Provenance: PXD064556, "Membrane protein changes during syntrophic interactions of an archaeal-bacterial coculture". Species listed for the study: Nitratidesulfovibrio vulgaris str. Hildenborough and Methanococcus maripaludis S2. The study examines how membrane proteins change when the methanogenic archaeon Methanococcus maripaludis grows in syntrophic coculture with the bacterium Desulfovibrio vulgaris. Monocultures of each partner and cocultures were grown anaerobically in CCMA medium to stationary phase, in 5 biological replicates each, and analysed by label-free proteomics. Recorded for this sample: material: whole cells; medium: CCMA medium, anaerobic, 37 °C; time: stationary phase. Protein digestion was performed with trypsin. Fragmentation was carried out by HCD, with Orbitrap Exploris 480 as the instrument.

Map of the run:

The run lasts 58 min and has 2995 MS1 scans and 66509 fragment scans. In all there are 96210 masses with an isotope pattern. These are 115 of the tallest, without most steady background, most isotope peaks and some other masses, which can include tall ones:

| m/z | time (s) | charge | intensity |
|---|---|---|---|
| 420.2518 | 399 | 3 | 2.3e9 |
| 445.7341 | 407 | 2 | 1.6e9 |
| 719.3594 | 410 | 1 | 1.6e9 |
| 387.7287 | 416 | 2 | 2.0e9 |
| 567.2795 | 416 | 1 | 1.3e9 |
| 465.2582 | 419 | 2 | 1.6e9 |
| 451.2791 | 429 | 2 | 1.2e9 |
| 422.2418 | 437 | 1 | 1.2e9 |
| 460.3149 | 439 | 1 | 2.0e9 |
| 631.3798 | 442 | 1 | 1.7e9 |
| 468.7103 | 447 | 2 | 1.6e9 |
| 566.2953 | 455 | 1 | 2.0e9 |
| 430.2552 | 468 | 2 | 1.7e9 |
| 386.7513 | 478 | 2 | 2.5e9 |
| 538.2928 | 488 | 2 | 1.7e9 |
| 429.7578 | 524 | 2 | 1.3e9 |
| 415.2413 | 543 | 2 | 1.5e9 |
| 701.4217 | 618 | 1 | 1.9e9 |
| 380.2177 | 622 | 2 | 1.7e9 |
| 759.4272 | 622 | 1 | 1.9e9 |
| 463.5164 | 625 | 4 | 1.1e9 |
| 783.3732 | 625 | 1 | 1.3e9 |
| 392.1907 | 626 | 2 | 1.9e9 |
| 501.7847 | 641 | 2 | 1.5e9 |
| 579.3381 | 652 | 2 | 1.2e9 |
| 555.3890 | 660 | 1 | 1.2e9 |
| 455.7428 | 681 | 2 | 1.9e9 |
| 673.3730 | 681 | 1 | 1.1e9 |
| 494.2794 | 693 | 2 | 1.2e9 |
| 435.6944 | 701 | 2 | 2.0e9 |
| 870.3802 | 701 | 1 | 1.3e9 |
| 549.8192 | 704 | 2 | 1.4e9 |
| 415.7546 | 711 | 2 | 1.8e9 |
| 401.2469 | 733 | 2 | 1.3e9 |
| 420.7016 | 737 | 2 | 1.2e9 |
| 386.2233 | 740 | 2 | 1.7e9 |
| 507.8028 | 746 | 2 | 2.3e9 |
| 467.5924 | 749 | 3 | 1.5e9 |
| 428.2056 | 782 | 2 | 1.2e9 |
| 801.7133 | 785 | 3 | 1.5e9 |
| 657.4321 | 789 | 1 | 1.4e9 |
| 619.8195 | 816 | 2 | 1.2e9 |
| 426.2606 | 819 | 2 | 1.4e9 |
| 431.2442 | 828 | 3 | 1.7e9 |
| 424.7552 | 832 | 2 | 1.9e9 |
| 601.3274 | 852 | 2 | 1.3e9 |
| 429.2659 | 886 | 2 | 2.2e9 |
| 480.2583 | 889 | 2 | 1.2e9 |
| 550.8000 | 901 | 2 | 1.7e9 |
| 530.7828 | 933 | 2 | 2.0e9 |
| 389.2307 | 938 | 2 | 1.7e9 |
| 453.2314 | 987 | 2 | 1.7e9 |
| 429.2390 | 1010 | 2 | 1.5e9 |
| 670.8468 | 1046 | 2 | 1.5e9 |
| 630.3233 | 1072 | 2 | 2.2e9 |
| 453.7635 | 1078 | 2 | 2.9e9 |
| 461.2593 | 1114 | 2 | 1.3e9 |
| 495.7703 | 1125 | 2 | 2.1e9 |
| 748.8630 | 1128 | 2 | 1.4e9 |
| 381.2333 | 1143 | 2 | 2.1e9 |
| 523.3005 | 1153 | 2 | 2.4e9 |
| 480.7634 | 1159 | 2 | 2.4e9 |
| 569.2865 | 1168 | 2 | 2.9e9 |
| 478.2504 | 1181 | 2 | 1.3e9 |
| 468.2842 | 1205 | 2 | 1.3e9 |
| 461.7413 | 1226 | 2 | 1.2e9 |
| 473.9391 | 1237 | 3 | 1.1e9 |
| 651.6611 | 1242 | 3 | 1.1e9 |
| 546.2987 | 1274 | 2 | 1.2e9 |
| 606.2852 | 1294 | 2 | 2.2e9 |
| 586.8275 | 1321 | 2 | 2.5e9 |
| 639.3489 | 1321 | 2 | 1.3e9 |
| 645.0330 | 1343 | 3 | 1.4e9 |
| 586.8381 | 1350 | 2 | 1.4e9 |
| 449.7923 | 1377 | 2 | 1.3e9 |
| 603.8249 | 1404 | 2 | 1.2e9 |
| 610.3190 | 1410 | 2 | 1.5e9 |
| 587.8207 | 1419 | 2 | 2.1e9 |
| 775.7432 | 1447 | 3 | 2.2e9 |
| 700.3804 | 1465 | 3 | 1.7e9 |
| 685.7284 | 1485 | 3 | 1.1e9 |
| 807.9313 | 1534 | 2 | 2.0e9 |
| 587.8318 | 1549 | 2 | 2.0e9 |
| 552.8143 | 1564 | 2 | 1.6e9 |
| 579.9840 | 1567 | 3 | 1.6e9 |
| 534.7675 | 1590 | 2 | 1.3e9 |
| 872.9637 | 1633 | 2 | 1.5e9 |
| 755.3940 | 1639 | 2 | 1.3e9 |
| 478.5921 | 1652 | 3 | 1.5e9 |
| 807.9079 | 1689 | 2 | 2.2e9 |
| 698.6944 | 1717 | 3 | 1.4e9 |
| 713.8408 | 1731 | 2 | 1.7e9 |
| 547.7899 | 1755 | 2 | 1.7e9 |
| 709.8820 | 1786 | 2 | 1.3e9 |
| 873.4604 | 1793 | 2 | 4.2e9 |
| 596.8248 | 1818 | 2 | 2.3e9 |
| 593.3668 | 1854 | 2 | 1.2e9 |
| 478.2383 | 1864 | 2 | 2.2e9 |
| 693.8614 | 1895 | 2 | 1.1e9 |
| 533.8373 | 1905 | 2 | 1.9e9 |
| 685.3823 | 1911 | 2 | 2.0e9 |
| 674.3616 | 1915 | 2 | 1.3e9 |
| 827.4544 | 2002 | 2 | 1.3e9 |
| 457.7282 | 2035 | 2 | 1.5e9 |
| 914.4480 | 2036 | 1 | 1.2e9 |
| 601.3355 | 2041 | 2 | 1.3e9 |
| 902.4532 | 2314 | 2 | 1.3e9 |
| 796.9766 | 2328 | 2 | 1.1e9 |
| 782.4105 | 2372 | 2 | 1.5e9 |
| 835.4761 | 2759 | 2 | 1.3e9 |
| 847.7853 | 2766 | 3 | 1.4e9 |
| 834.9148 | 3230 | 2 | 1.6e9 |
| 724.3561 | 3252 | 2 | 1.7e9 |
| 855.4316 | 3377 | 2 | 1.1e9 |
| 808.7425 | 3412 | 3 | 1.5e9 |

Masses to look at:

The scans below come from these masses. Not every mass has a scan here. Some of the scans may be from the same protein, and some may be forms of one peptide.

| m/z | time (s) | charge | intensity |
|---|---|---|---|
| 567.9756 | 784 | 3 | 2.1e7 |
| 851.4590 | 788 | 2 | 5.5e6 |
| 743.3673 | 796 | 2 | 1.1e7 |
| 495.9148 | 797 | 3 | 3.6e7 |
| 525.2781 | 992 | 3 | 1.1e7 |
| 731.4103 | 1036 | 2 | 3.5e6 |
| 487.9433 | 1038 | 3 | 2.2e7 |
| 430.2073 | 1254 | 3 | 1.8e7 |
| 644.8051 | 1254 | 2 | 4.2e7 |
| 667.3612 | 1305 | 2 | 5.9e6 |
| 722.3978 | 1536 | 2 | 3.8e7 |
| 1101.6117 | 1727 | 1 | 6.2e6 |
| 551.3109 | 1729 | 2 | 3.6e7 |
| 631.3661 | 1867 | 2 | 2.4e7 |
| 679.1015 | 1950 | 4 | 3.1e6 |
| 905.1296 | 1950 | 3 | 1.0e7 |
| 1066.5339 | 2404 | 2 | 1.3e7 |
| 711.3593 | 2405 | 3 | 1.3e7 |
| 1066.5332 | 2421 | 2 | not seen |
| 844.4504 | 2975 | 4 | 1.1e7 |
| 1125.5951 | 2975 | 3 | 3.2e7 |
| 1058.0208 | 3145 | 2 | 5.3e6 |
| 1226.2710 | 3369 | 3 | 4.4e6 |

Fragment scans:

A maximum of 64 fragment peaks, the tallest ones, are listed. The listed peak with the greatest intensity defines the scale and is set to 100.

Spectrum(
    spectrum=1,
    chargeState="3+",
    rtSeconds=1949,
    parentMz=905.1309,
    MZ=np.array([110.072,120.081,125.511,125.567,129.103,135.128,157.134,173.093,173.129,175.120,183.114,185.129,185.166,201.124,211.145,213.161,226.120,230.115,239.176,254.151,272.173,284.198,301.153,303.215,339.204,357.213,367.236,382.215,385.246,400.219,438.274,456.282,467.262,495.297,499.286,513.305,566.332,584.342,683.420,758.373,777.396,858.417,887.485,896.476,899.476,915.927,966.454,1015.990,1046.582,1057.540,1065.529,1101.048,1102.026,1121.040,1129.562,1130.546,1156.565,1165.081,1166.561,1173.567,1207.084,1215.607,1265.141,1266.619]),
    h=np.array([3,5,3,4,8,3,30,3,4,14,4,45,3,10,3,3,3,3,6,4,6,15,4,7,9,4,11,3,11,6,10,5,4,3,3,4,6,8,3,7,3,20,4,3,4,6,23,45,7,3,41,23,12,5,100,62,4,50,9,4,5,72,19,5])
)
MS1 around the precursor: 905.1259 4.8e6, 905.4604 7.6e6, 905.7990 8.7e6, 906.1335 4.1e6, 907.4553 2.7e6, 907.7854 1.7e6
Candidate: ALVTAGAVVTDAEARDMFTYAQEKR (99%)
From: Periplasmic chaperone PpiD (DVU_1065, Q72D64, Nitratidesulfovibrio vulgaris)
Peak assignments: 1129.562: y20 2+ | 1215.607: y22 2+ | 1165.081: y21 2+ | 185.129: b2 | 1015.990: y17 2+ | 1065.529: y18 2+ | 157.134: a2 | 966.454: y16 2+ | 1101.048: y19 2+ | 858.417: y14 2+ | 1265.141: y23 2+ | 284.198: b3 | 175.120: y1 | 385.246: b4 | 367.236: b4-H2O | 438.274: b5-H2O | 201.124: int. VT | 584.342: b7 | 758.373: y12 2+ | 303.215: y2 | 915.927: y15 2+ | 566.332: b7-H2O | 1207.084: y22-NH3 2+ | 120.081: immonium F | 456.282: b5 | 1121.040: y20-NH3 2+ | 1156.565: y9-NH3 | 301.153: int. TAGA | 513.305: b6 | 173.129: int. VT-CO | 1173.567: y9 | 183.114: int. VT-H2O | 683.420: b8 | 173.093: int. TA | 230.115: int. TAG | 213.161: int. LV | 777.396: y6-NH3 | 185.166: int. LV-CO | 495.297: b6-H2O

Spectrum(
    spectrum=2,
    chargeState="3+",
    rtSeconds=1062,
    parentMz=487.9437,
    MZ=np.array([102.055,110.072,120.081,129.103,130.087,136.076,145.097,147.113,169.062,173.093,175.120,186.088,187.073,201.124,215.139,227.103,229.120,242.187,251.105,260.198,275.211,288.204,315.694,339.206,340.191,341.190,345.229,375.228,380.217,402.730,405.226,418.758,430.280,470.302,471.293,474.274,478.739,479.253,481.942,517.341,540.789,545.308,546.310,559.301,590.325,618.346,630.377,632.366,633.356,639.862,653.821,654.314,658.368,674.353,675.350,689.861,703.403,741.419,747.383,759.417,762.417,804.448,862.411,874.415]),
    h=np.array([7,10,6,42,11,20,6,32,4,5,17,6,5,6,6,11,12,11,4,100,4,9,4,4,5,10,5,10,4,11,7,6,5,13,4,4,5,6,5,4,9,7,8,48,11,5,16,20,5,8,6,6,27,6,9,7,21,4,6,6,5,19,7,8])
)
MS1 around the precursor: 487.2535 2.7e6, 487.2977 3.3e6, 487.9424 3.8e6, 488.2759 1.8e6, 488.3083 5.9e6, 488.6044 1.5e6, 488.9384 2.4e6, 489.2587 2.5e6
Candidate: TRFPGVTADELKK (99%)
From: Periplasmic chaperone PpiD (DVU_1065, Q72D64, Nitratidesulfovibrio vulgaris)
Peak assignments: 559.301: b5 | 129.103: y1-H2O | 147.113: y1 | 658.368: b6 | 703.403: y6 | 632.366: y5 | 804.448: y7 | 630.377: a6 | 130.087: y1-NH3 | 402.730: y7 2+ | 405.226: b3 | 102.055: immonium E | 759.417: b7 | 120.081: immonium F | 481.942: prec-H2O 3+ | 517.341: y4 | 275.211: y2 | 380.217: b7 2+ | 741.419: b7-H2O

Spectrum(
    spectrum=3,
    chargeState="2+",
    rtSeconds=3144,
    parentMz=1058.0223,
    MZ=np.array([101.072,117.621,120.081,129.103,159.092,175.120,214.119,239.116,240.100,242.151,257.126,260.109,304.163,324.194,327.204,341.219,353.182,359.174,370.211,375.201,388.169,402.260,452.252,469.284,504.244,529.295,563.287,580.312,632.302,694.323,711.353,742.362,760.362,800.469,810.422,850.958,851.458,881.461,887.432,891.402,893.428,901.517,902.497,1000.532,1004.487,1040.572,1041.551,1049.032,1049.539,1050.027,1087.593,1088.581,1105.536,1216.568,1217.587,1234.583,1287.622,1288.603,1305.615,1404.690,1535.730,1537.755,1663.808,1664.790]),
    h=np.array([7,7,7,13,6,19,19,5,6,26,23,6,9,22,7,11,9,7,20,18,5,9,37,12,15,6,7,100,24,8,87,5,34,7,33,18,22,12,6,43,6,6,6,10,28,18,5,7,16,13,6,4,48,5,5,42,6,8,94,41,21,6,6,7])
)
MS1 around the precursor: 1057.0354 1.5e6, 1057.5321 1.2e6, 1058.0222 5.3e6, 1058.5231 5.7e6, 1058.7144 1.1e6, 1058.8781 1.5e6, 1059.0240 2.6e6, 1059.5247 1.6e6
Candidate: [Gln->pyro-Glu]-QVLQQMVAETLMQQEAER (99%)
From: Periplasmic chaperone PpiD (DVU_1065, Q72D64, Nitratidesulfovibrio vulgaris)
Peak assignments: 580.312: b5 | 1305.615: y11 | 711.353: b6 | 1105.536: y9 | 891.402: y7 | 1234.583: y10 | 1404.690: y12 | 452.252: b4 | 760.362: y6 | 810.422: b7 | 1004.487: y8 | 242.151: int. LQ | 632.302: y5 | 257.126: int. QQ | 324.194: b3 | 1535.730: y13 | 370.211: int. LQQ | 175.120: y1 | 375.201: y3 | 504.244: y4 | 881.461: b8 | 341.219: int. VLQ | 304.163: y2 | 694.323: b6-NH3 | 101.072: immonium Q | 359.174: int. QMV | 563.287: b5-NH3 | 260.109: int. QM | 1216.568: y10-H2O | 388.169: int. QQM

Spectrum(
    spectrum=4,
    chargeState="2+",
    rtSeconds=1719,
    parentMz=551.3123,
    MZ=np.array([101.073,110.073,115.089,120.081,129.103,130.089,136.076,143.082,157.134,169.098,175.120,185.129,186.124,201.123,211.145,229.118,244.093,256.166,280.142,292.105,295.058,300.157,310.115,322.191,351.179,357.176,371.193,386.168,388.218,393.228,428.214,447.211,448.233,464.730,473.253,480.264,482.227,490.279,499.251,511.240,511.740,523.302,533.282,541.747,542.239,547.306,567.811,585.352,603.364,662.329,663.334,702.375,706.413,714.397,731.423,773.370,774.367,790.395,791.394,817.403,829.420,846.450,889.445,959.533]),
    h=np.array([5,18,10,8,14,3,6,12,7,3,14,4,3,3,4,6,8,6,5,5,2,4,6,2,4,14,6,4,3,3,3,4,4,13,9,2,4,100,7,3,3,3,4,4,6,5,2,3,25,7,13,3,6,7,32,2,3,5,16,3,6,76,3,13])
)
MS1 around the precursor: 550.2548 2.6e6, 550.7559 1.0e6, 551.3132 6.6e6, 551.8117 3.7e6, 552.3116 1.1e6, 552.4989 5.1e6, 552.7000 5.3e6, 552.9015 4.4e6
Candidate: AAIDQIPAFR (99%)
From: Periplasmic chaperone PpiD (DVU_1065, Q72D64, Nitratidesulfovibrio vulgaris)
Peak assignments: 490.279: y4 | 846.450: y7 | 731.423: y6 | 603.364: y5 | 357.176: int. IDQ | 175.120: y1 | 959.533: y8 | 143.082: b2 | 115.089: a2 | 473.253: y4-NH3 | 120.081: immonium F | 244.093: int. DQ | 714.397: y6-NH3 | 499.251: b5 | 157.134: int. AI-CO | 371.193: b4 | 829.420: y7-NH3 | 256.166: b3 | 229.118: int. ID | 211.145: int. IP | 300.157: int. AID | 482.227: b5-NH3 | 185.129: int. AI | 201.123: int. ID-CO | 428.214: int. AIDQ | 169.098: int. PA | 393.228: y3 | 322.191: y2

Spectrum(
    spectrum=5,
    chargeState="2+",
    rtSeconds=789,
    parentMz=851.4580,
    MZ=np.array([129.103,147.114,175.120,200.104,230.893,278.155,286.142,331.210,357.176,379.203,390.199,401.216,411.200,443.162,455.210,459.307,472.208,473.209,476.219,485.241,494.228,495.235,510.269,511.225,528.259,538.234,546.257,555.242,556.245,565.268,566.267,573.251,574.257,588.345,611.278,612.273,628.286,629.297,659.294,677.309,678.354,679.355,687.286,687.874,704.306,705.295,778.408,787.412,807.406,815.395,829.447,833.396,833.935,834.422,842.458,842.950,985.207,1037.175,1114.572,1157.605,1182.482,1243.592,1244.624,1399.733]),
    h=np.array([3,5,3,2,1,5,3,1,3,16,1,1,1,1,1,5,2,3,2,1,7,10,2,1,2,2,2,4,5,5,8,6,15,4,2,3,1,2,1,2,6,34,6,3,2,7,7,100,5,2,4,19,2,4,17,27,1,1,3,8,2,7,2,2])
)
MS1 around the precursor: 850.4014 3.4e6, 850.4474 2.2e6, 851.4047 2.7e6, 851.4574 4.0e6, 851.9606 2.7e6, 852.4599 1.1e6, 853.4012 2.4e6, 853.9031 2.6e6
Candidate: AQQTVPGRFEEGVRK (90%)
From: Periplasmic chaperone PpiD (DVU_1065, Q72D64, Nitratidesulfovibrio vulgaris)
Peak assignments: 842.950: prec-NH3 2+ | 842.458: prec-H2O 2+ | 1157.605: y10-NH3 | 778.408: b14 2+ | 459.307: y4 | 147.114: y1 | 588.345: y5 | 286.142: int. EGV | 1114.572: b10 | 129.103: y1-H2O | 687.874: y12 2+ | 510.269: b5-H2O | 200.104: b2 | 411.200: b4-H2O

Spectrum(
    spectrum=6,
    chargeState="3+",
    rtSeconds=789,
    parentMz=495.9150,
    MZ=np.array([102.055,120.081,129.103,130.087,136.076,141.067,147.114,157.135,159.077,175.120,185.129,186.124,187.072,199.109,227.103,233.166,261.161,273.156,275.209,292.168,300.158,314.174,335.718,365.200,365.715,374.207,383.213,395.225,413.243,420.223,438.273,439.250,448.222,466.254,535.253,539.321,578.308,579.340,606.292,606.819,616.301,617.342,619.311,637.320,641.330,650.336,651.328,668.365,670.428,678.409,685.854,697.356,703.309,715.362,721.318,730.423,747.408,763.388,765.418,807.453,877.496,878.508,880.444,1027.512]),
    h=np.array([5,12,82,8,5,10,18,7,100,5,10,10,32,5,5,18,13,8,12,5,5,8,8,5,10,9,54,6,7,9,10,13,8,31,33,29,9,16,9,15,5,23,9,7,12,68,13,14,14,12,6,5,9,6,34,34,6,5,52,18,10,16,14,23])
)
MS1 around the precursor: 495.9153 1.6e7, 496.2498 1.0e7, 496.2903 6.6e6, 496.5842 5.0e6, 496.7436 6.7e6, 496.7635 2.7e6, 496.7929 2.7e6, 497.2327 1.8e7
Candidate: DASGKFDPETYKK (99%)
From: Periplasmic chaperone PpiD (DVU_1065, Q72D64, Nitratidesulfovibrio vulgaris)
Peak assignments: 159.077: a2 | 129.103: y1-H2O | 650.336: y11 2+ | 383.213: y6 2+ | 765.418: y6 | 721.318: b7 | 187.072: b2 | 539.321: y4 | 1027.512: y8 | 147.114: y1 | 606.819: y10 2+ | 880.444: y7 | 668.365: y5 | 261.161: y4-H2O 2+ | 120.081: immonium F | 275.209: y2 | 641.330: y11-H2O 2+ | 186.124: int. GK | 438.273: y3 | 420.223: int. SGKF | 374.207: y6-H2O 2+ | 578.308: y9 2+ | 619.311: int. PETYK | 703.309: b7-H2O | 606.292: b6 | 448.222: int. GKFD | 273.156: int. SGK | 130.087: y1-NH3 | 685.854: y12 2+ | 747.408: y6-H2O | 102.055: immonium E | 227.103: int. PE | 136.076: immonium Y | 199.109: int. PE-CO | 292.168: int. YK
Looks chimeric with: IAEVLPHGR, 2+, precursor 496.29. Ions: 175.120: y1 | 185.129: b2 | 314.174: b3 | 413.243: b4 | 466.254: y4 | 579.340: y5 | 678.409: y6 | 807.453: y7

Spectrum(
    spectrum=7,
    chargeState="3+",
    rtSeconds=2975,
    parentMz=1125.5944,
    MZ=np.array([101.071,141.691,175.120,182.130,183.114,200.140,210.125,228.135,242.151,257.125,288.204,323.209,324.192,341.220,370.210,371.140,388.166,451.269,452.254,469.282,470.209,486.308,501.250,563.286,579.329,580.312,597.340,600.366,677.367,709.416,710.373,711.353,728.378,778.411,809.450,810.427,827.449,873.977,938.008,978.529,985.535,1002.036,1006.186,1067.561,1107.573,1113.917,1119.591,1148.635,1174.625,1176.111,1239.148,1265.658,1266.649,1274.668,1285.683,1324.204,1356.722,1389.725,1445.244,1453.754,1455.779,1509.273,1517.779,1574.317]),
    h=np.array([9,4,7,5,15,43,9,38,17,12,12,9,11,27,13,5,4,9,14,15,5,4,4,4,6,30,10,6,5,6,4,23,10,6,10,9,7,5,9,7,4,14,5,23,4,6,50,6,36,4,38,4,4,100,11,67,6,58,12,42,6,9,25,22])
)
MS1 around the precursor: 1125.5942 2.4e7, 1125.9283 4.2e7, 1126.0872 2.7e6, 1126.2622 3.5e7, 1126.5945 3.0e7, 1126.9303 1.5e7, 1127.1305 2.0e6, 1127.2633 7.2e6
Candidate: QVLQQMVAETLMQQEAERLGITVTPYELR (99%)
From: Periplasmic chaperone PpiD (DVU_1065, Q72D64, Nitratidesulfovibrio vulgaris)
Peak assignments: 1274.668: y22 2+ | 1324.204: y23 2+ | 1389.725: y24 2+ | 1119.591: prec-H2O 3+ | 200.140: a2 | 1453.754: y25 2+ | 1239.148: y21 2+ | 228.135: b2 | 1174.625: y20 2+ | 580.312: y4 | 341.220: b3 | 1517.779: y26 2+ | 1067.561: y18 2+ | 711.353: b6-NH3 | 1574.317: y27 2+ | 242.151: int. LQ | 469.282: b4 | 452.254: b4-NH3 | 1002.036: y17 2+ | 370.210: int. LQQ | 257.125: int. QQ | 288.204: y2 | 1445.244: y25-NH3 2+ | 324.192: b3-NH3 | 809.450: y14 2+ | 728.378: b6 | 597.340: b5 | 323.209: b3-H2O | 101.071: a1 | 210.125: b2-H2O | 451.269: b4-H2O | 938.008: y16 2+ | 810.427: b7-NH3 | 1509.273: y26-NH3 2+ | 978.529: y8 | 827.449: b7 | 175.120: y1 | 709.416: y12 2+ | 579.329: b5-H2O | 778.411: y6 | 1148.635: y10 | 677.367: y5 | 873.977: y15 2+ | 563.286: y4-NH3 | 710.373: b6-H2O | 501.250: int. LQQM | 388.166: int. QQM | 1265.658: y22-H2O 2+

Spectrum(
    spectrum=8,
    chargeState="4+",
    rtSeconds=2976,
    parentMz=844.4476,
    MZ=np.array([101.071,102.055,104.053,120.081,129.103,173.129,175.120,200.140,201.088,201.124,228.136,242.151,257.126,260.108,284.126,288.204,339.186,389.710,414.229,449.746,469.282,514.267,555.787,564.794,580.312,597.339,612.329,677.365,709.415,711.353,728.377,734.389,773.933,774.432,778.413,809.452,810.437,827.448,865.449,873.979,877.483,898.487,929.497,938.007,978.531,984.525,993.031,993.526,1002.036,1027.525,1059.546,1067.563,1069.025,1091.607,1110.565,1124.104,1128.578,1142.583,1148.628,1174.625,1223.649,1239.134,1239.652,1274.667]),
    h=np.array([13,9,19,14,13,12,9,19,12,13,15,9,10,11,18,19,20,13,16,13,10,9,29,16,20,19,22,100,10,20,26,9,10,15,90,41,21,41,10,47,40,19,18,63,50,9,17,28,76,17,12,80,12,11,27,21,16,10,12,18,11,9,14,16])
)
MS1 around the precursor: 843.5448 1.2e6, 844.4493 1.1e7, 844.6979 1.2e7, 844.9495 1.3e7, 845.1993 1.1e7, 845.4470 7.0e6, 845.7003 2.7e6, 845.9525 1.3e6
The same neutral mass as scan 7, at another charge and at about the same time. The peaks in common include that scan's y14 2+, y15 2+, y16 2+, y17 2+, y18 2+, y20 2+, y21 2+ and y22 2+.
Candidate: QVLQQMVAETLMQQEAERLGITVTPYELR (99%)
From: Periplasmic chaperone PpiD (DVU_1065, Q72D64, Nitratidesulfovibrio vulgaris)
Peak assignments: 677.365: y5 | 778.413: y6 | 1067.563: y18 2+ | 1002.036: y17 2+ | 938.007: y16 2+ | 978.531: y8 | 873.979: y15 2+ | 809.452: y14 2+ | 827.448: b7 | 877.483: y7 | 993.526: y17-NH3 2+ | 1110.565: b10-H2O | 728.377: b6 | 1124.104: y19 2+ | 580.312: y4 | 339.186: y5 2+ | 711.353: b6-NH3 | 597.339: b5 | 104.053: immonium M | 898.487: b8 | 200.140: a2 | 288.204: y2 | 929.497: y16-NH3 2+ | 1174.625: y20 2+ | 993.031: y17-H2O 2+ | 1027.525: b9 | 1128.578: b10 | 1274.667: y22 2+ | 774.432: y13 2+ iso1 | 228.136: b2 | 389.710: y6 2+ | 101.071: a1 | 201.124: int. TV | 1148.628: y10 | 173.129: int. TV-CO | 201.088: int. AE | 260.108: int. QM | 1091.607: y9 | 1223.649: b11-H2O | 709.415: y12 2+ | 469.282: b4 | 1142.583: b20 2+ | 773.933: y13 2+ | 257.126: int. QQ | 242.151: int. LQ | 1239.134: y21 2+ | 175.120: y1 | 102.055: immonium E

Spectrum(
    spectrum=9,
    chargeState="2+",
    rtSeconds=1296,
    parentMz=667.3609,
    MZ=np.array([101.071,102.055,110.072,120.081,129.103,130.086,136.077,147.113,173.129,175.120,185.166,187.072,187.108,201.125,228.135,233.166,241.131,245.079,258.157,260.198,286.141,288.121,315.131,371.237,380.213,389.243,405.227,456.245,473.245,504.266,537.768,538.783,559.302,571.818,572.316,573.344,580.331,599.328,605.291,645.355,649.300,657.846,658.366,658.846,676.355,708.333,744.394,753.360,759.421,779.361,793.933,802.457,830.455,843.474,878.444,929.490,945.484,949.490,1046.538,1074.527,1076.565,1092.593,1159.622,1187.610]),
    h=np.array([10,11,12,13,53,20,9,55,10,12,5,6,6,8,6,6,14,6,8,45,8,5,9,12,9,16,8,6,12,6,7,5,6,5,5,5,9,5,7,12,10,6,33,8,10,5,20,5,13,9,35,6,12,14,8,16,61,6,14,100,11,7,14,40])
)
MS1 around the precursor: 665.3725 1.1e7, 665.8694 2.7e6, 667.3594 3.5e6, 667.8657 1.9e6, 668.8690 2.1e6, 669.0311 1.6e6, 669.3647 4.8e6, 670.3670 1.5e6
Relative to scan 2, the neutral mass is about 128.10 Da lighter. Recurring here: that scan's b3, b5, b6, b7, b7 2+ and y1. Moved by the same mass: that scan's y4 to 389.243 (y3 here), y5 to 504.266 (y4 here), y7 to 676.355 (y6 here).
Candidate: TRFPGVTADELK (99%)
From: Periplasmic chaperone PpiD (DVU_1065, Q72D64, Nitratidesulfovibrio vulgaris)
Peak assignments: 1074.527: b10 | 945.484: b9 | 147.113: y1 | 129.103: y1-H2O | 260.198: y2 | 1187.610: b11 | 658.366: b6 | 130.086: y1-NH3 | 929.490: y9 | 389.243: y3 | 241.131: b2-NH3 | 1159.622: a11 | 1046.538: a10 | 120.081: immonium F | 759.421: b7 | 473.245: b9 2+ | 830.455: b8 | 102.055: immonium E | 1076.565: y10 | 173.129: int. VT-CO | 676.355: y6 | 380.213: b7 2+ | 658.846: prec-NH3 2+ | 201.125: int. VT | 258.157: b2 | 405.227: b3 | 537.768: b10 2+ | 187.072: int. AD | 245.079: int. DE | 504.266: y4 | 559.302: b5 | 456.245: y9-H2O 2+ | 802.457: a8 | 288.121: int. TAD | 538.783: y10 2+

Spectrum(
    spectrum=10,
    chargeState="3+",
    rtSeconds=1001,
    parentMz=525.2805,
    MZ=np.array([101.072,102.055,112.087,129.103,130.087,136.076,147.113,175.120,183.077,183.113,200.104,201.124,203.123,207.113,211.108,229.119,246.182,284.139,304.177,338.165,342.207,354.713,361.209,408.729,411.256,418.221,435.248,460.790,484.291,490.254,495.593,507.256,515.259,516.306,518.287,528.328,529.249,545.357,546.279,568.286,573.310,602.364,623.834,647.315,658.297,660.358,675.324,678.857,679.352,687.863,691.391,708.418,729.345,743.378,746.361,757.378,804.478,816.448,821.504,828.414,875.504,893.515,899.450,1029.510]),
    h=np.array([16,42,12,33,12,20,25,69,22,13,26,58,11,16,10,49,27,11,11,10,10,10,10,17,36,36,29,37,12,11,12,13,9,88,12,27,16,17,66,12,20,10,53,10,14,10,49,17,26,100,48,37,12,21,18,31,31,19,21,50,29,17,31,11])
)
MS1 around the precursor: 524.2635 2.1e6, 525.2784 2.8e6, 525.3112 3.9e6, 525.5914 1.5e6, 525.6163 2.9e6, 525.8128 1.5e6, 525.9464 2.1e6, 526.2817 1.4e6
Candidate: AQQTVPGRFEEGVR (75%)
From: Periplasmic chaperone PpiD (DVU_1065, Q72D64, Nitratidesulfovibrio vulgaris), if the peptide is right
Peak assignments: 687.863: y12 2+ | 175.120: y1 | 623.834: y11 2+ | 102.055: immonium E | 200.104: b2 | 679.352: y12-NH3 2+ | 183.077: b2-NH3 | 743.378: y13-NH3 2+ | 573.310: y10 2+ | 678.857: y12-H2O 2+ | 101.072: immonium Q | 112.087: immonium R-NH3 | 1029.510: y9-NH3 | 515.259: y9-NH3 2+
Looks chimeric with: EVIYTLRR, 2+, precursor 525.31. Ions: 229.119: b2 | 545.357: y4 | 708.418: y5 | 821.504: y6 | 875.504: b7

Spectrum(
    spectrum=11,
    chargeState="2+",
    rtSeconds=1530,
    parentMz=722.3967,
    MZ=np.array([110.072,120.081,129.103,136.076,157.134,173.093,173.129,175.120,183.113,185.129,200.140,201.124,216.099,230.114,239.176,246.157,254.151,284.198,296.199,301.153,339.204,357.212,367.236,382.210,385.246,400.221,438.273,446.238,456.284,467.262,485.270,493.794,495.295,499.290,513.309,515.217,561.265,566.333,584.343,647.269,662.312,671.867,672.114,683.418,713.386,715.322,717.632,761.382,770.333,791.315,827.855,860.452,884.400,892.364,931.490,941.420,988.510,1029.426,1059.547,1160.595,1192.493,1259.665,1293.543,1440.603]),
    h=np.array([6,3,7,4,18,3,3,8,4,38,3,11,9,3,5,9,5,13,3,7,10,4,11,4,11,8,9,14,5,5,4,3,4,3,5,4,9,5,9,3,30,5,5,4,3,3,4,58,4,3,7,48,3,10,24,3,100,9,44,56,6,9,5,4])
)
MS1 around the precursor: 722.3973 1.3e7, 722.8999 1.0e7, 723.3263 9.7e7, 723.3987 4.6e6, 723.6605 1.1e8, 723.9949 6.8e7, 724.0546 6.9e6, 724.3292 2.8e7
Relative to scan 1, the neutral mass is about 1269.59 Da lighter. The peaks in common include that scan's b2, b3, b4, b5, b6, b7, b8 and y1.
Candidate: ALVTAGAVVTDAEAR (99%)
From: Periplasmic chaperone PpiD (DVU_1065, Q72D64, Nitratidesulfovibrio vulgaris)
Peak assignments: 988.510: y10 | 761.382: y7 | 1160.595: y12 | 860.452: y8 | 1059.547: y11 | 185.129: b2 | 662.312: y6 | 931.490: y9 | 157.134: a2 | 446.238: y4 | 284.198: b3 | 367.236: b4-H2O | 201.124: int. VT | 385.246: b4 | 438.273: b5-H2O | 246.157: y2 | 561.265: y5 | 584.343: b7 | 1259.665: y13 | 175.120: y1 | 301.153: int. TAGA | 566.333: b7-H2O | 456.284: b5 | 513.309: b6 | 495.295: b6-H2O | 183.113: int. VT-H2O | 683.418: b8 | 713.386: prec-H2O 2+ | 173.129: int. VT-CO | 173.093: int. TA | 230.114: int. TAG
Looks chimeric with: TNANIDVFTYHTEGEGEDR, 3+, precursor 723.33. Ions: 216.099: b2 | 791.315: y7 | 892.364: y8 | 1029.426: y9 | 1192.493: y10 | 1293.543: y11 | 1440.603: y12

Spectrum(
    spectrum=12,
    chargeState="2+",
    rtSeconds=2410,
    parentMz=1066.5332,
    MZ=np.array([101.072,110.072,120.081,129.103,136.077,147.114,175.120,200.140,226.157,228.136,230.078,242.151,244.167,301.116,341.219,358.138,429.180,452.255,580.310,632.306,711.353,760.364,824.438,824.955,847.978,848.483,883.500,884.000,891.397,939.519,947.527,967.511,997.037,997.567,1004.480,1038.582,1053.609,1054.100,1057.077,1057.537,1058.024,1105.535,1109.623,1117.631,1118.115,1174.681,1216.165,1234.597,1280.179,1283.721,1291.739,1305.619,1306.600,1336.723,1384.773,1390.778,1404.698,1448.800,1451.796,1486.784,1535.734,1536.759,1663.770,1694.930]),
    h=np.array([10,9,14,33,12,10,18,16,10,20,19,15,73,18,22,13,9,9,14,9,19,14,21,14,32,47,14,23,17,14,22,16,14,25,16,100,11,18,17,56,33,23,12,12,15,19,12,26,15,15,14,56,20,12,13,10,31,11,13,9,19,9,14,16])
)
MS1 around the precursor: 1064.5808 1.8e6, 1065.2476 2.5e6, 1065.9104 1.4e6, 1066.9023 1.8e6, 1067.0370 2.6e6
Relative to scan 3, this peptide measures about 17.02 Da heavier. Shared peaks include scan 3's y6, y7, y8, y9, y10, y11, y12 and y13. Moved by the same mass: scan 3's b3 to 341.219.
Candidate: QVLQQMVAETLMQQEAER (99%)
From: Periplasmic chaperone PpiD (DVU_1065, Q72D64, Nitratidesulfovibrio vulgaris)
Peak assignments: 1057.537: prec-H2O 2+ | 1305.619: y11 | 1058.024: prec-NH3 2+ | 1404.698: y12 | 1234.597: y10 | 1105.535: y9 | 341.219: b3 | 228.136: b2 | 711.353: b6-NH3 | 1535.734: y13 | 175.120: y1 | 891.397: y7 | 1004.480: y8 | 200.140: a2 | 1663.770: y14 | 580.310: b5-NH3 | 760.364: y6 | 101.072: a1 | 632.306: y5 | 452.255: b4-NH3

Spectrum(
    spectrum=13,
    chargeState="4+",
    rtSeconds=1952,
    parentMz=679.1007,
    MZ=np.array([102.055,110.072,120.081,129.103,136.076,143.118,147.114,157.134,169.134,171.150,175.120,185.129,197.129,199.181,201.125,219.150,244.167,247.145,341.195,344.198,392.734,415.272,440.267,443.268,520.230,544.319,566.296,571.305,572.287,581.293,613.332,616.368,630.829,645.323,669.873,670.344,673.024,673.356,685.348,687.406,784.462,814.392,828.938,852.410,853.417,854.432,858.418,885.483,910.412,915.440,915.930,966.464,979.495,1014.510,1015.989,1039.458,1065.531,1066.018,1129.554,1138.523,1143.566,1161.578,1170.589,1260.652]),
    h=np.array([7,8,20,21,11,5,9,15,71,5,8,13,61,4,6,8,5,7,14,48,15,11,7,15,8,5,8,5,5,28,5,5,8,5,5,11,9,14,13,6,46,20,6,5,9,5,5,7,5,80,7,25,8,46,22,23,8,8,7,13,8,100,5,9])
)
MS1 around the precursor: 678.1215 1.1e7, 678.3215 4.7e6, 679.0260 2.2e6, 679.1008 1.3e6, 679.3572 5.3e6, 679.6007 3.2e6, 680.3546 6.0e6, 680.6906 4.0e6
Same neutral mass as scan 1, at another charge and at about the same time. Shared peaks include scan 1's b2, y1, y14 2+, y15 2+, y16 2+, y17 2+, y18 2+ and y20 2+.
Candidate: ALVTAGAVVTDAEARDMFTYAQEKR (90%)
From: Periplasmic chaperone PpiD (DVU_1065, Q72D64, Nitratidesulfovibrio vulgaris)
Peak assignments: 966.464: y16 2+ | 1015.989: y17 2+ | 814.392: y13-NH3 2+ | 120.081: immonium F | 157.134: a2 | 185.129: b2 | 136.076: immonium Y | 175.120: y1 | 1065.531: y18 2+ | 915.930: y15 2+ | 102.055: immonium E | 1129.554: y20 2+ | 858.418: y14 2+

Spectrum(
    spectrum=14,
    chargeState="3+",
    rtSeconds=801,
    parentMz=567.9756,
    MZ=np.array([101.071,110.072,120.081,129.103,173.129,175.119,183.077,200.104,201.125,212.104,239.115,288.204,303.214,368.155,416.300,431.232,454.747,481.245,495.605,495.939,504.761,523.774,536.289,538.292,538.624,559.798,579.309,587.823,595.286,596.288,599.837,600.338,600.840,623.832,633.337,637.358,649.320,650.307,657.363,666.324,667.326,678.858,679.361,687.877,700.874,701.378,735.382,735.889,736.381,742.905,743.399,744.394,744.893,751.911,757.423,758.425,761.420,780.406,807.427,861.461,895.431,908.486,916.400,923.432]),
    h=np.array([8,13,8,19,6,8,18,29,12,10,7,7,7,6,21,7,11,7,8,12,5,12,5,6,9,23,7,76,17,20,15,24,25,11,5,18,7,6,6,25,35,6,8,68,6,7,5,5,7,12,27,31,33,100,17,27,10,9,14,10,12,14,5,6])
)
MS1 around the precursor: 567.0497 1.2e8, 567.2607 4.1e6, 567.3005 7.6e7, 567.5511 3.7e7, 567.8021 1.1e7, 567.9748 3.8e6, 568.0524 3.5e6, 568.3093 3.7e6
Candidate: AQQTVPGRFEEGVRK (90%)
From: Periplasmic chaperone PpiD (DVU_1065, Q72D64, Nitratidesulfovibrio vulgaris)
Peak assignments: 751.911: y13 2+ | 587.823: y10 2+ | 687.877: y12 2+ | 200.104: b2 | 743.399: y13-NH3 2+ | 129.103: y1-H2O | 183.077: b2-NH3 | 637.358: y11 2+ | 807.427: y14-NH3 2+ | 742.905: y13-H2O 2+ | 120.081: immonium F | 101.071: immonium Q | 579.309: y10-NH3 2+ | 303.214: y2
Looks chimeric with: HTELNALSSNPNTKPEDIRK, 4+, precursor 566.80. Ions: 239.115: b2 | 368.155: b3 | 416.300: y3 | 481.245: b4 | 595.286: b5 | 666.324: b6 | 757.423: y6

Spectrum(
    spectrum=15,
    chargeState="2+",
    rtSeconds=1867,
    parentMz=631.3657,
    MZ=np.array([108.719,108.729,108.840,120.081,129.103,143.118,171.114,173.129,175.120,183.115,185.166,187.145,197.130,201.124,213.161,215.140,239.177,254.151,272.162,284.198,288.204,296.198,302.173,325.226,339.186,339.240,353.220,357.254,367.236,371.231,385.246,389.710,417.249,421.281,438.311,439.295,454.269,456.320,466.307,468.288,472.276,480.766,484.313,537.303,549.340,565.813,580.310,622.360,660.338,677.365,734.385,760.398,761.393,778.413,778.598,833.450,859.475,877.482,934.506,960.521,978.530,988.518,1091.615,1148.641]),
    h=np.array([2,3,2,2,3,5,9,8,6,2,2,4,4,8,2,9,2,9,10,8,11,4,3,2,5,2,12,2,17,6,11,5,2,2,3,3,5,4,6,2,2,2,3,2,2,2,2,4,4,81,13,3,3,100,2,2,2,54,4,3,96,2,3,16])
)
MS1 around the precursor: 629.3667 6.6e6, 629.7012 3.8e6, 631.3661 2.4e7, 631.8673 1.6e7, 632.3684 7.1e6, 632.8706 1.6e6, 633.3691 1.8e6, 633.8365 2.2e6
Relative to scan 8, this peptide measures about 2113.04 Da lighter. Shared peaks include that scan's y5, y5 2+, y6, y6 2+, y7, y8, y9 and y10.
Candidate: LGITVTPYELR (99%)
From: Periplasmic chaperone PpiD (DVU_1065, Q72D64, Nitratidesulfovibrio vulgaris)
Peak assignments: 778.413: y6 | 978.530: y8 | 677.365: y5 | 877.482: y7 | 367.236: b4-H2O | 1148.641: y10 | 288.204: y2 | 385.246: b4 | 272.162: int. GIT | 171.114: b2 | 215.140: int. IT | 254.151: int. GIT-H2O | 284.198: b3 | 201.124: int. TV | 173.129: int. TV-CO | 466.307: b5-H2O | 371.231: int. GITV | 175.120: y1 | 389.710: y6 2+ | 143.118: a2 | 339.186: y5 2+ | 660.338: y5-NH3 | 622.360: prec-H2O 2+ | 187.145: int. IT-CO | 197.130: int. IT-H2O | 456.320: a5 | 1091.615: y9 | 302.173: int. TVT | 960.521: y8-H2O | 761.393: y6-NH3 | 484.313: b5 | 760.398: y6-H2O | 183.115: int. TV-H2O | 565.813: y10-H2O 2+ | 480.766: y8-H2O 2+ | 859.475: y7-H2O | 537.303: y9-H2O 2+ | 580.310: y4 | 357.254: a4 | 417.249: y3

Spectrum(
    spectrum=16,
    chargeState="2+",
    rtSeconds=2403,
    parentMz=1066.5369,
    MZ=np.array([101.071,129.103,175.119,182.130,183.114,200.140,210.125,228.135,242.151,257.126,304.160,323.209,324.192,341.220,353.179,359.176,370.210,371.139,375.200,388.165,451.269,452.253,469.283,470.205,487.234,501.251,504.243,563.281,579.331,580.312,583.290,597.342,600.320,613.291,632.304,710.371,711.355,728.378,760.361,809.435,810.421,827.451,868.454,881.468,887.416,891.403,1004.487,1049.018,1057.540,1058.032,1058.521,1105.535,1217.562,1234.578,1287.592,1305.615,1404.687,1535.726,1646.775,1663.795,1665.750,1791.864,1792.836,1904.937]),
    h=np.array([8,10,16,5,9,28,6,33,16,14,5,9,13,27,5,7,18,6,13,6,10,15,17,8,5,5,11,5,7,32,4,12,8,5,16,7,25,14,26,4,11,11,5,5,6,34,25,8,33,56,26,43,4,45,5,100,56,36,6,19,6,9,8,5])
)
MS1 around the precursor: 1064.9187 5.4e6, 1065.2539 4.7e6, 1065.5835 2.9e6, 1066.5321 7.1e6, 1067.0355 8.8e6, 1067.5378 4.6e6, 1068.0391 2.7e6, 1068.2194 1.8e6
The same precursor as scan 12 and at about the same time. Recurring here: scan 12's y7, y8, y9, y10, y11, y12, y13 and y14.
Candidate: QVLQQMVAETLMQQEAER (99%)
From: Periplasmic chaperone PpiD (DVU_1065, Q72D64, Nitratidesulfovibrio vulgaris)
Peak assignments: 1305.615: y11 | 1404.687: y12 | 1234.578: y10 | 1105.535: y9 | 1535.726: y13 | 891.403: y7 | 228.135: b2 | 580.312: b5-NH3 | 200.140: a2 | 341.220: b3 | 760.361: y6 | 711.355: b6-NH3 | 1004.487: y8 | 1663.795: y14 | 370.210: int. LQQ | 469.283: b4 | 242.151: int. LQ | 632.304: y5 | 175.119: y1 | 452.253: b4-NH3 | 728.378: b6 | 257.126: int. QQ | 375.200: y3 | 324.192: b3-NH3 | 597.342: b5 | 810.421: b7-NH3 | 504.243: y4 | 827.451: b7 | 451.269: b4-H2O | 323.209: b3-H2O | 101.071: a1 | 579.331: b5-H2O | 359.176: int. QMV | 710.371: b6-H2O | 210.125: b2-H2O | 388.165: int. QQM | 887.416: y15-H2O 2+ | 1904.937: y16 | 487.234: int. QQMV | 304.160: y2 | 501.251: int. LQQM | 809.435: b7-H2O | 1217.562: y10-NH3

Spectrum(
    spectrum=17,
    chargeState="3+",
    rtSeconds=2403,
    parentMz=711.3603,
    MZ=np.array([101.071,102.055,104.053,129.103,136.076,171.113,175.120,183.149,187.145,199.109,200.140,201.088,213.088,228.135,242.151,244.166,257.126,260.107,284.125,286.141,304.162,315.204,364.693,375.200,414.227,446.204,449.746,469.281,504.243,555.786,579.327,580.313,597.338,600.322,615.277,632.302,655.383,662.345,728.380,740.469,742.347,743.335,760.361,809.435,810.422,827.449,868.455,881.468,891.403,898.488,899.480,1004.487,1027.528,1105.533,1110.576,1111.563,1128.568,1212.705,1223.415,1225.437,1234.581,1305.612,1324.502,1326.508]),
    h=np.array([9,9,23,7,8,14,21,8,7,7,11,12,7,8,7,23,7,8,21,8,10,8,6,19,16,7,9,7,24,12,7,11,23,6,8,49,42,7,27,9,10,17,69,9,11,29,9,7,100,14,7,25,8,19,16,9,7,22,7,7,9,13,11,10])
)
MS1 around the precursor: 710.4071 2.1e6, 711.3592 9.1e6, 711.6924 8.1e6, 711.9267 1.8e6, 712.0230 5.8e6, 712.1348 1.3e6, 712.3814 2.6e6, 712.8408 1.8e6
Same neutral mass as scan 16, at another charge and at about the same time. Recurring here: that scan's y4, y5, y6, y7, y8, y9, y10 and y11.
Candidate: QVLQQMVAETLMQQEAER (99%)
From: Periplasmic chaperone PpiD (DVU_1065, Q72D64, Nitratidesulfovibrio vulgaris)
Peak assignments: 891.403: y7 | 760.361: y6 | 632.302: y5 | 827.449: b7 | 728.380: b6 | 1004.487: y8 | 504.243: y4 | 597.338: b5 | 104.053: immonium M | 175.120: y1 | 1105.533: y9 | 375.200: y3 | 743.335: y6-NH3 | 171.113: int. VA | 898.488: b8 | 1305.612: y11 | 201.088: int. AE | 810.422: b7-NH3 | 200.140: a2 | 580.313: b5-NH3 | 304.162: y2 | 742.347: y6-H2O | 809.435: b7-H2O | 1234.581: y10 | 101.071: a1 | 102.055: immonium E | 615.277: y5-NH3 | 228.135: b2 | 260.107: int. QM | 1027.528: b9 | 469.281: b4 | 446.204: y7 2+ | 579.327: b5-H2O | 1128.568: b10 | 257.126: int. QQ | 242.151: int. LQ

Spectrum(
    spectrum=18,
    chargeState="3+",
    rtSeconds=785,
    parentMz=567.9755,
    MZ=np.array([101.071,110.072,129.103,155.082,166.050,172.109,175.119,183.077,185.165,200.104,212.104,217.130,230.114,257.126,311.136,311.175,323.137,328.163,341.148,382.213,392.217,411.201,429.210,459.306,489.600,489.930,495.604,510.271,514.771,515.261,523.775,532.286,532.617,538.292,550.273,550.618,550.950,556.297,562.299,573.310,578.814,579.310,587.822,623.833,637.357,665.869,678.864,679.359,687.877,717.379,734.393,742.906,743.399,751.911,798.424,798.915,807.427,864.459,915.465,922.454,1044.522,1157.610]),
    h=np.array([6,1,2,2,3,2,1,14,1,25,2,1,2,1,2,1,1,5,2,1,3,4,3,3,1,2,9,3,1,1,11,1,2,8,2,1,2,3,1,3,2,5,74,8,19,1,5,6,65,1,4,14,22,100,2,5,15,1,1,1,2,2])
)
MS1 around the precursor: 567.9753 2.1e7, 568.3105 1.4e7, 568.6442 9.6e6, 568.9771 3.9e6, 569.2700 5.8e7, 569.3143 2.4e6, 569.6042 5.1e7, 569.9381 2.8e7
Same precursor as scan 14 and at about the same time. The peaks in common include that scan's b2, y10 2+, y11 2+, y12 2+ and y13 2+.
Candidate: AQQTVPGRFEEGVRK (99%)
From: Periplasmic chaperone PpiD (DVU_1065, Q72D64, Nitratidesulfovibrio vulgaris)
Peak assignments: 751.911: y13 2+ | 587.822: y10 2+ | 687.877: y12 2+ | 200.104: b2 | 743.399: y13-NH3 2+ | 637.357: y11 2+ | 807.427: y14-NH3 2+ | 183.077: b2-NH3 | 742.906: y13-H2O 2+ | 101.071: immonium Q | 579.310: y10-NH3 2+ | 328.163: b3 | 411.201: b4-H2O | 459.306: y4 | 510.271: b5-H2O | 429.210: b4 | 172.109: a2 | 212.104: int. QT-H2O | 311.136: b3-NH3 | 129.103: y1-H2O | 1157.610: y10-NH3 | 230.114: int. QT | 578.814: y10-H2O 2+ | 155.082: int. PG | 864.459: y7 | 257.126: int. QQ | 562.299: prec-NH3 3+

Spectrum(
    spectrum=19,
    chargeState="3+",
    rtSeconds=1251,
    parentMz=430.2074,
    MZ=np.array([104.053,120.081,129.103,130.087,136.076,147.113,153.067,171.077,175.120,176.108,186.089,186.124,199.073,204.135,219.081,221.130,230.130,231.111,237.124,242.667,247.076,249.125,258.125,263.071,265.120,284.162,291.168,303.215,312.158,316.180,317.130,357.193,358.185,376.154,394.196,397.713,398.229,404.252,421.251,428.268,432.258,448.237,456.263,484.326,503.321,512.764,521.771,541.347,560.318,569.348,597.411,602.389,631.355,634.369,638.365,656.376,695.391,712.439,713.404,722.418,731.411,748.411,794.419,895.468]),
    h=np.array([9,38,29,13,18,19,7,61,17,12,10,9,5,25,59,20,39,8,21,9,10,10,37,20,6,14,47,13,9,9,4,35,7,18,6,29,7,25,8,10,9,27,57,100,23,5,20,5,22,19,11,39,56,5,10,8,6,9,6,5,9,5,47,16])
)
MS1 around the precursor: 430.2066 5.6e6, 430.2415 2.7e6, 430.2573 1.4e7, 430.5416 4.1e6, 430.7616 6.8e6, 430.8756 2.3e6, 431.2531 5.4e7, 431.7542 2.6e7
Candidate: DMFTYAQEKR (99%)
From: Periplasmic chaperone PpiD (DVU_1065, Q72D64, Nitratidesulfovibrio vulgaris)
Peak assignments: 219.081: a2 | 631.355: y5 | 794.419: y6 | 120.081: immonium F | 397.713: y6 2+ | 448.237: y7 2+ | 560.318: y4 | 521.771: y8 2+ | 136.076: immonium Y | 175.120: y1 | 895.468: y7 | 303.215: y2 | 247.076: b2 | 432.258: y3 | 104.053: immonium M | 316.180: y5 2+ | 512.764: y8-H2O 2+

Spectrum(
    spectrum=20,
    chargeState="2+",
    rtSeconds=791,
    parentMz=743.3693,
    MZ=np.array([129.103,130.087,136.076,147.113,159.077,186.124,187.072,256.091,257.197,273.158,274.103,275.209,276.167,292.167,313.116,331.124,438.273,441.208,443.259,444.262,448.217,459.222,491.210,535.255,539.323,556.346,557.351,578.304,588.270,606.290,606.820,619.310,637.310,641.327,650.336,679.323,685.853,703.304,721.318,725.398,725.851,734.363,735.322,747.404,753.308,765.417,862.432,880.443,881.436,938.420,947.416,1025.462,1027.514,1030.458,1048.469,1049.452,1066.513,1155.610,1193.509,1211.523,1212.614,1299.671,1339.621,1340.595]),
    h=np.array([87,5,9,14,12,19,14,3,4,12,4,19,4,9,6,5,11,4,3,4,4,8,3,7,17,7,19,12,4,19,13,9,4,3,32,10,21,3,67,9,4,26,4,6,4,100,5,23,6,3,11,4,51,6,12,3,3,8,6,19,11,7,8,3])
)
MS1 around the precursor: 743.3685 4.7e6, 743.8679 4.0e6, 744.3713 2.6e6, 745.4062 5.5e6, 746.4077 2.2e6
Same neutral mass as scan 6, at another charge and at about the same time. Shared peaks include scan 6's y4, y6, y7, y8, y9 2+, y10 2+, y11 2+ and y12 2+.
Candidate: DASGKFDPETYKK (99%)
From: Periplasmic chaperone PpiD (DVU_1065, Q72D64, Nitratidesulfovibrio vulgaris)
Peak assignments: 765.417: y6 | 129.103: y1-H2O | 721.318: b7 | 1027.514: y8 | 650.336: y11 2+ | 734.363: prec-H2O 2+ | 880.443: y7 | 685.853: y12 2+ | 186.124: int. GK | 606.290: b6 | 1211.523: b11 | 275.209: y2 | 539.323: y4 | 147.113: y1 | 187.072: b2 | 606.820: y10 2+ | 578.304: y9 2+ | 159.077: a2 | 273.158: int. SGK | 1048.469: b10 | 438.273: y3 | 947.416: b9 | 136.076: immonium Y | 292.167: int. YK | 619.310: int. PETYK | 1155.610: y9 | 1339.621: b12 | 459.222: b5 | 1299.671: y11 | 1030.458: b10-H2O | 1193.509: b11-H2O | 313.116: b4-H2O | 747.404: y6-H2O | 130.087: y1-NH3 | 862.432: y7-H2O | 331.124: b4 | 274.103: b3 | 441.208: b5-H2O | 257.197: y2-H2O | 703.304: b7-H2O | 641.327: y11-H2O 2+ | 256.091: b3-H2O

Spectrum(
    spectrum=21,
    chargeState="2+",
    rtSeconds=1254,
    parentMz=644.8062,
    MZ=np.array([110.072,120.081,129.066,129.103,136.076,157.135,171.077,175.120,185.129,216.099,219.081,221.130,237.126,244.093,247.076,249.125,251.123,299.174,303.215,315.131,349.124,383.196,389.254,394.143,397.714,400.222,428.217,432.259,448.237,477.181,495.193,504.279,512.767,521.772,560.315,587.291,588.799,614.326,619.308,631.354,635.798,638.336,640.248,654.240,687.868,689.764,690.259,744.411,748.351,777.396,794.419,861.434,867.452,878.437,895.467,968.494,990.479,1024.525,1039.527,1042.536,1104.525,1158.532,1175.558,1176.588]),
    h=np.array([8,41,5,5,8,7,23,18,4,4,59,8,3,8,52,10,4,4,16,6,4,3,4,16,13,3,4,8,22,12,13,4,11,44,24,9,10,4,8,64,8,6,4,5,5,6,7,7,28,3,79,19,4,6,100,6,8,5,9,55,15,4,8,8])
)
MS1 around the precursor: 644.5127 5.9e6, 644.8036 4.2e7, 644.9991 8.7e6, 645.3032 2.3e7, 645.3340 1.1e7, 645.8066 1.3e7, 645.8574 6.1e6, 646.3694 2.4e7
The same neutral mass as scan 19, in a different charge state and at about the same time. Recurring here: that scan's y3, y4, y5, y6, y6 2+, y7, y7 2+ and y8 2+.
Candidate: DMFTYAQEKR (99%)
From: Periplasmic chaperone PpiD (DVU_1065, Q72D64, Nitratidesulfovibrio vulgaris)
Peak assignments: 895.467: y7 | 794.419: y6 | 631.354: y5 | 219.081: a2 | 1042.536: y8 | 247.076: b2 | 521.772: y8 2+ | 120.081: immonium F | 560.315: y4 | 448.237: y7 2+ | 175.120: y1 | 394.143: b3 | 303.215: y2 | 397.714: y6 2+ | 495.193: b4 | 477.181: b4-H2O | 512.767: y8-H2O 2+ | 249.125: int. FT | 587.291: y9 2+ | 635.798: prec-H2O 2+ | 432.259: y3 | 221.130: int. FT-CO | 136.076: immonium Y | 878.437: y7-NH3 | 1024.525: y8-H2O | 614.326: y5-NH3 | 640.248: b5-H2O | 777.396: y6-NH3
Looks chimeric with: IANEIEDDTLR, 2+, precursor 644.83. Ions: 185.129: b2 | 299.174: b3 | 389.254: y3 | 428.217: b4 | 504.279: y4 | 619.308: y5 | 748.351: y6 | 861.434: y7 | 990.479: y8 | 1104.525: y9 | 1175.558: y10

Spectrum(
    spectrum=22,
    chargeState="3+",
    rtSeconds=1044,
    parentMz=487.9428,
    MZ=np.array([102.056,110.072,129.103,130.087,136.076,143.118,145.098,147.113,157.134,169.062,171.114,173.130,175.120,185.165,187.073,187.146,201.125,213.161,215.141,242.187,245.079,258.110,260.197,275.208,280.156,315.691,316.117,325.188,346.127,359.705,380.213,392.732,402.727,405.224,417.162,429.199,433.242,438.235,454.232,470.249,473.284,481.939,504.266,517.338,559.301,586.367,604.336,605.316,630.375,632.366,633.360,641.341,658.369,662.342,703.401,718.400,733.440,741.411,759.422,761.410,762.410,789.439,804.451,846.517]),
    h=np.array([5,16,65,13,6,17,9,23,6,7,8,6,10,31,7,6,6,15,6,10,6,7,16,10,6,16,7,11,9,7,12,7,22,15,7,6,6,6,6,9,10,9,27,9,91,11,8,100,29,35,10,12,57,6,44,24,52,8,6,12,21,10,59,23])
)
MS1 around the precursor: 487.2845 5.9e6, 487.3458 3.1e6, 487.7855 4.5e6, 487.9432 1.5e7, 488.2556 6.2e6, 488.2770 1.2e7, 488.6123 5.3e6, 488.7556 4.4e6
Same precursor as scan 2 and at about the same time. Shared peaks include scan 2's b7 2+, y1, y2, y4, y5, y6, y7 and y7 2+.
Candidate: TRFPGVTADELKK (99%)
From: Periplasmic chaperone PpiD (DVU_1065, Q72D64, Nitratidesulfovibrio vulgaris)
Peak assignments: 559.301: b5 | 129.103: y1-H2O | 804.451: y7 | 658.369: b6 | 703.401: y6 | 632.366: y5 | 630.375: a6 | 147.113: y1 | 402.727: y7 2+ | 405.224: b3 | 130.087: y1-NH3 | 380.213: b7 2+ | 641.341: b6-NH3 | 275.208: y2 | 481.939: prec-H2O 3+ | 517.338: y4 | 741.411: b7-H2O | 316.117: int. ADE | 417.162: int. TADE | 759.422: b7 | 429.199: int. ADEL | 280.156: b5 2+ | 102.056: immonium E

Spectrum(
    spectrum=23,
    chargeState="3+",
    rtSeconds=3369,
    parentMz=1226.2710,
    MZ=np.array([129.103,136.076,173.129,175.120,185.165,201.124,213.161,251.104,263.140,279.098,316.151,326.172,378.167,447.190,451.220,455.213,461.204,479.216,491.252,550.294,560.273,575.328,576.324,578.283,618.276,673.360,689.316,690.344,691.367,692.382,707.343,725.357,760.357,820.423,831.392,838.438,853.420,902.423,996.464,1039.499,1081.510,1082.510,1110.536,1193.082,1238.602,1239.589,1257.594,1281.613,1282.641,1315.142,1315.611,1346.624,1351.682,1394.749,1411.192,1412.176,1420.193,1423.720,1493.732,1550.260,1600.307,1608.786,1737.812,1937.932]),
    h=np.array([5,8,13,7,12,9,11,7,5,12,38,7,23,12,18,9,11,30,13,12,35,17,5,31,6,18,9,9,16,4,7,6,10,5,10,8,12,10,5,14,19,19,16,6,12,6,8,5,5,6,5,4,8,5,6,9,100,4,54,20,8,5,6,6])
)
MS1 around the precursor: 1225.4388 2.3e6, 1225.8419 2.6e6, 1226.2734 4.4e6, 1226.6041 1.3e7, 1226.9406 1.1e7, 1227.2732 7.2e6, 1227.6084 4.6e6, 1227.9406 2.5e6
Candidate: SIDYVLFPLDEYAAAASIEDAALQAWYDSNKAR (99%)
From: Periplasmic chaperone PpiD (DVU_1065, Q72D64, Nitratidesulfovibrio vulgaris)
Peak assignments: 1420.193: y26 2+ | 316.151: b3 | 560.273: b5-H2O | 578.283: b5 | 479.216: b4 | 378.167: int. DYV | 1550.260: y28 2+ | 673.360: b6-H2O | 451.220: a4 | 575.328: y5 | 691.367: b6 | 1110.536: y9 | 1039.499: y8 | 173.129: a2 | 491.252: int. IDYV | 279.098: int. DY | 185.165: int. VL-CO | 1238.602: y10 | 853.420: y7 | 461.204: b4-H2O | 213.161: int. VL | 689.316: int. PLDEYA | 201.124: b2 | 455.213: int. PLDE | 1257.594: y23 2+ | 838.438: b7 | 1351.682: y11 | 136.076: immonium Y | 326.172: int. PLD | 175.120: y1 | 251.104: int. DY-CO | 618.276: int. PLDEY | 1737.812: y15 | 1193.082: y22 2+ | 1411.192: y26-H2O 2+ | 1937.932: y17 | 263.140: int. YV | 1608.786: y14 | 820.423: b7-H2O

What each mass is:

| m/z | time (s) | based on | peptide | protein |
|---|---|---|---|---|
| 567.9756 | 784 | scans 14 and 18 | AQQTVPGRFEEGVRK | Periplasmic chaperone PpiD (Q72D64) |
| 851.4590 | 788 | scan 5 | AQQTVPGRFEEGVRK | Periplasmic chaperone PpiD (Q72D64) |
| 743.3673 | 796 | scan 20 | DASGKFDPETYKK | Periplasmic chaperone PpiD (Q72D64) |
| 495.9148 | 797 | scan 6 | DASGKFDPETYKK | Periplasmic chaperone PpiD (Q72D64) |
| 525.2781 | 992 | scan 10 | AQQTVPGRFEEGVR (uncertain) | Periplasmic chaperone PpiD (Q72D64), if the peptide is right |
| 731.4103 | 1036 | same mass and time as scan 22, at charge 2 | TRFPGVTADELKK | Periplasmic chaperone PpiD (Q72D64) |
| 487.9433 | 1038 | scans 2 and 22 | TRFPGVTADELKK | Periplasmic chaperone PpiD (Q72D64) |
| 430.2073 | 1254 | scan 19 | DMFTYAQEKR | Periplasmic chaperone PpiD (Q72D64) |
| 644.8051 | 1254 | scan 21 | DMFTYAQEKR | Periplasmic chaperone PpiD (Q72D64) |
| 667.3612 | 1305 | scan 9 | TRFPGVTADELK | Periplasmic chaperone PpiD (Q72D64) |
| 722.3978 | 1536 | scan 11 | ALVTAGAVVTDAEAR | Periplasmic chaperone PpiD (Q72D64) |
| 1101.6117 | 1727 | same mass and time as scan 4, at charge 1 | AAIDQIPAFR | Periplasmic chaperone PpiD (Q72D64) |
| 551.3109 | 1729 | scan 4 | AAIDQIPAFR | Periplasmic chaperone PpiD (Q72D64) |
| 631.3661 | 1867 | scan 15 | LGITVTPYELR | Periplasmic chaperone PpiD (Q72D64) |
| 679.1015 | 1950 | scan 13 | ALVTAGAVVTDAEARDMFTYAQEKR | Periplasmic chaperone PpiD (Q72D64) |
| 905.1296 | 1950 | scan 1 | ALVTAGAVVTDAEARDMFTYAQEKR | Periplasmic chaperone PpiD (Q72D64) |
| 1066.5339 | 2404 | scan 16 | QVLQQMVAETLMQQEAER | Periplasmic chaperone PpiD (Q72D64) |
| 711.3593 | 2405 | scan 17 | QVLQQMVAETLMQQEAER | Periplasmic chaperone PpiD (Q72D64) |
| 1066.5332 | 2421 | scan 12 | QVLQQMVAETLMQQEAER | Periplasmic chaperone PpiD (Q72D64) |
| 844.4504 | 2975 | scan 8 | QVLQQMVAETLMQQEAERLGITVTPYELR | Periplasmic chaperone PpiD (Q72D64) |
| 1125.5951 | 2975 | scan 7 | QVLQQMVAETLMQQEAERLGITVTPYELR | Periplasmic chaperone PpiD (Q72D64) |
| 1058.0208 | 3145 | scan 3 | [Gln->pyro-Glu]-QVLQQMVAETLMQQEAER | Periplasmic chaperone PpiD (Q72D64) |
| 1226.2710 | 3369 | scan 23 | SIDYVLFPLDEYAAAASIEDAALQAWYDSNKAR | Periplasmic chaperone PpiD (Q72D64) |

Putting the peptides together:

- Scans 1, 2, 3, 4, 5, 6, 7, 8, 9, 11, 12, 13, 14, 15, 16, 17, 18, 19, 20, 21, 22 and 23: 12 peptides of Periplasmic chaperone PpiD (DVU_1065, Q72D64, Nitratidesulfovibrio vulgaris). These scans cover residues 67-79, 85-136, 140-154 and 163-220 of its 629 residues. Scan 10 may belong here too.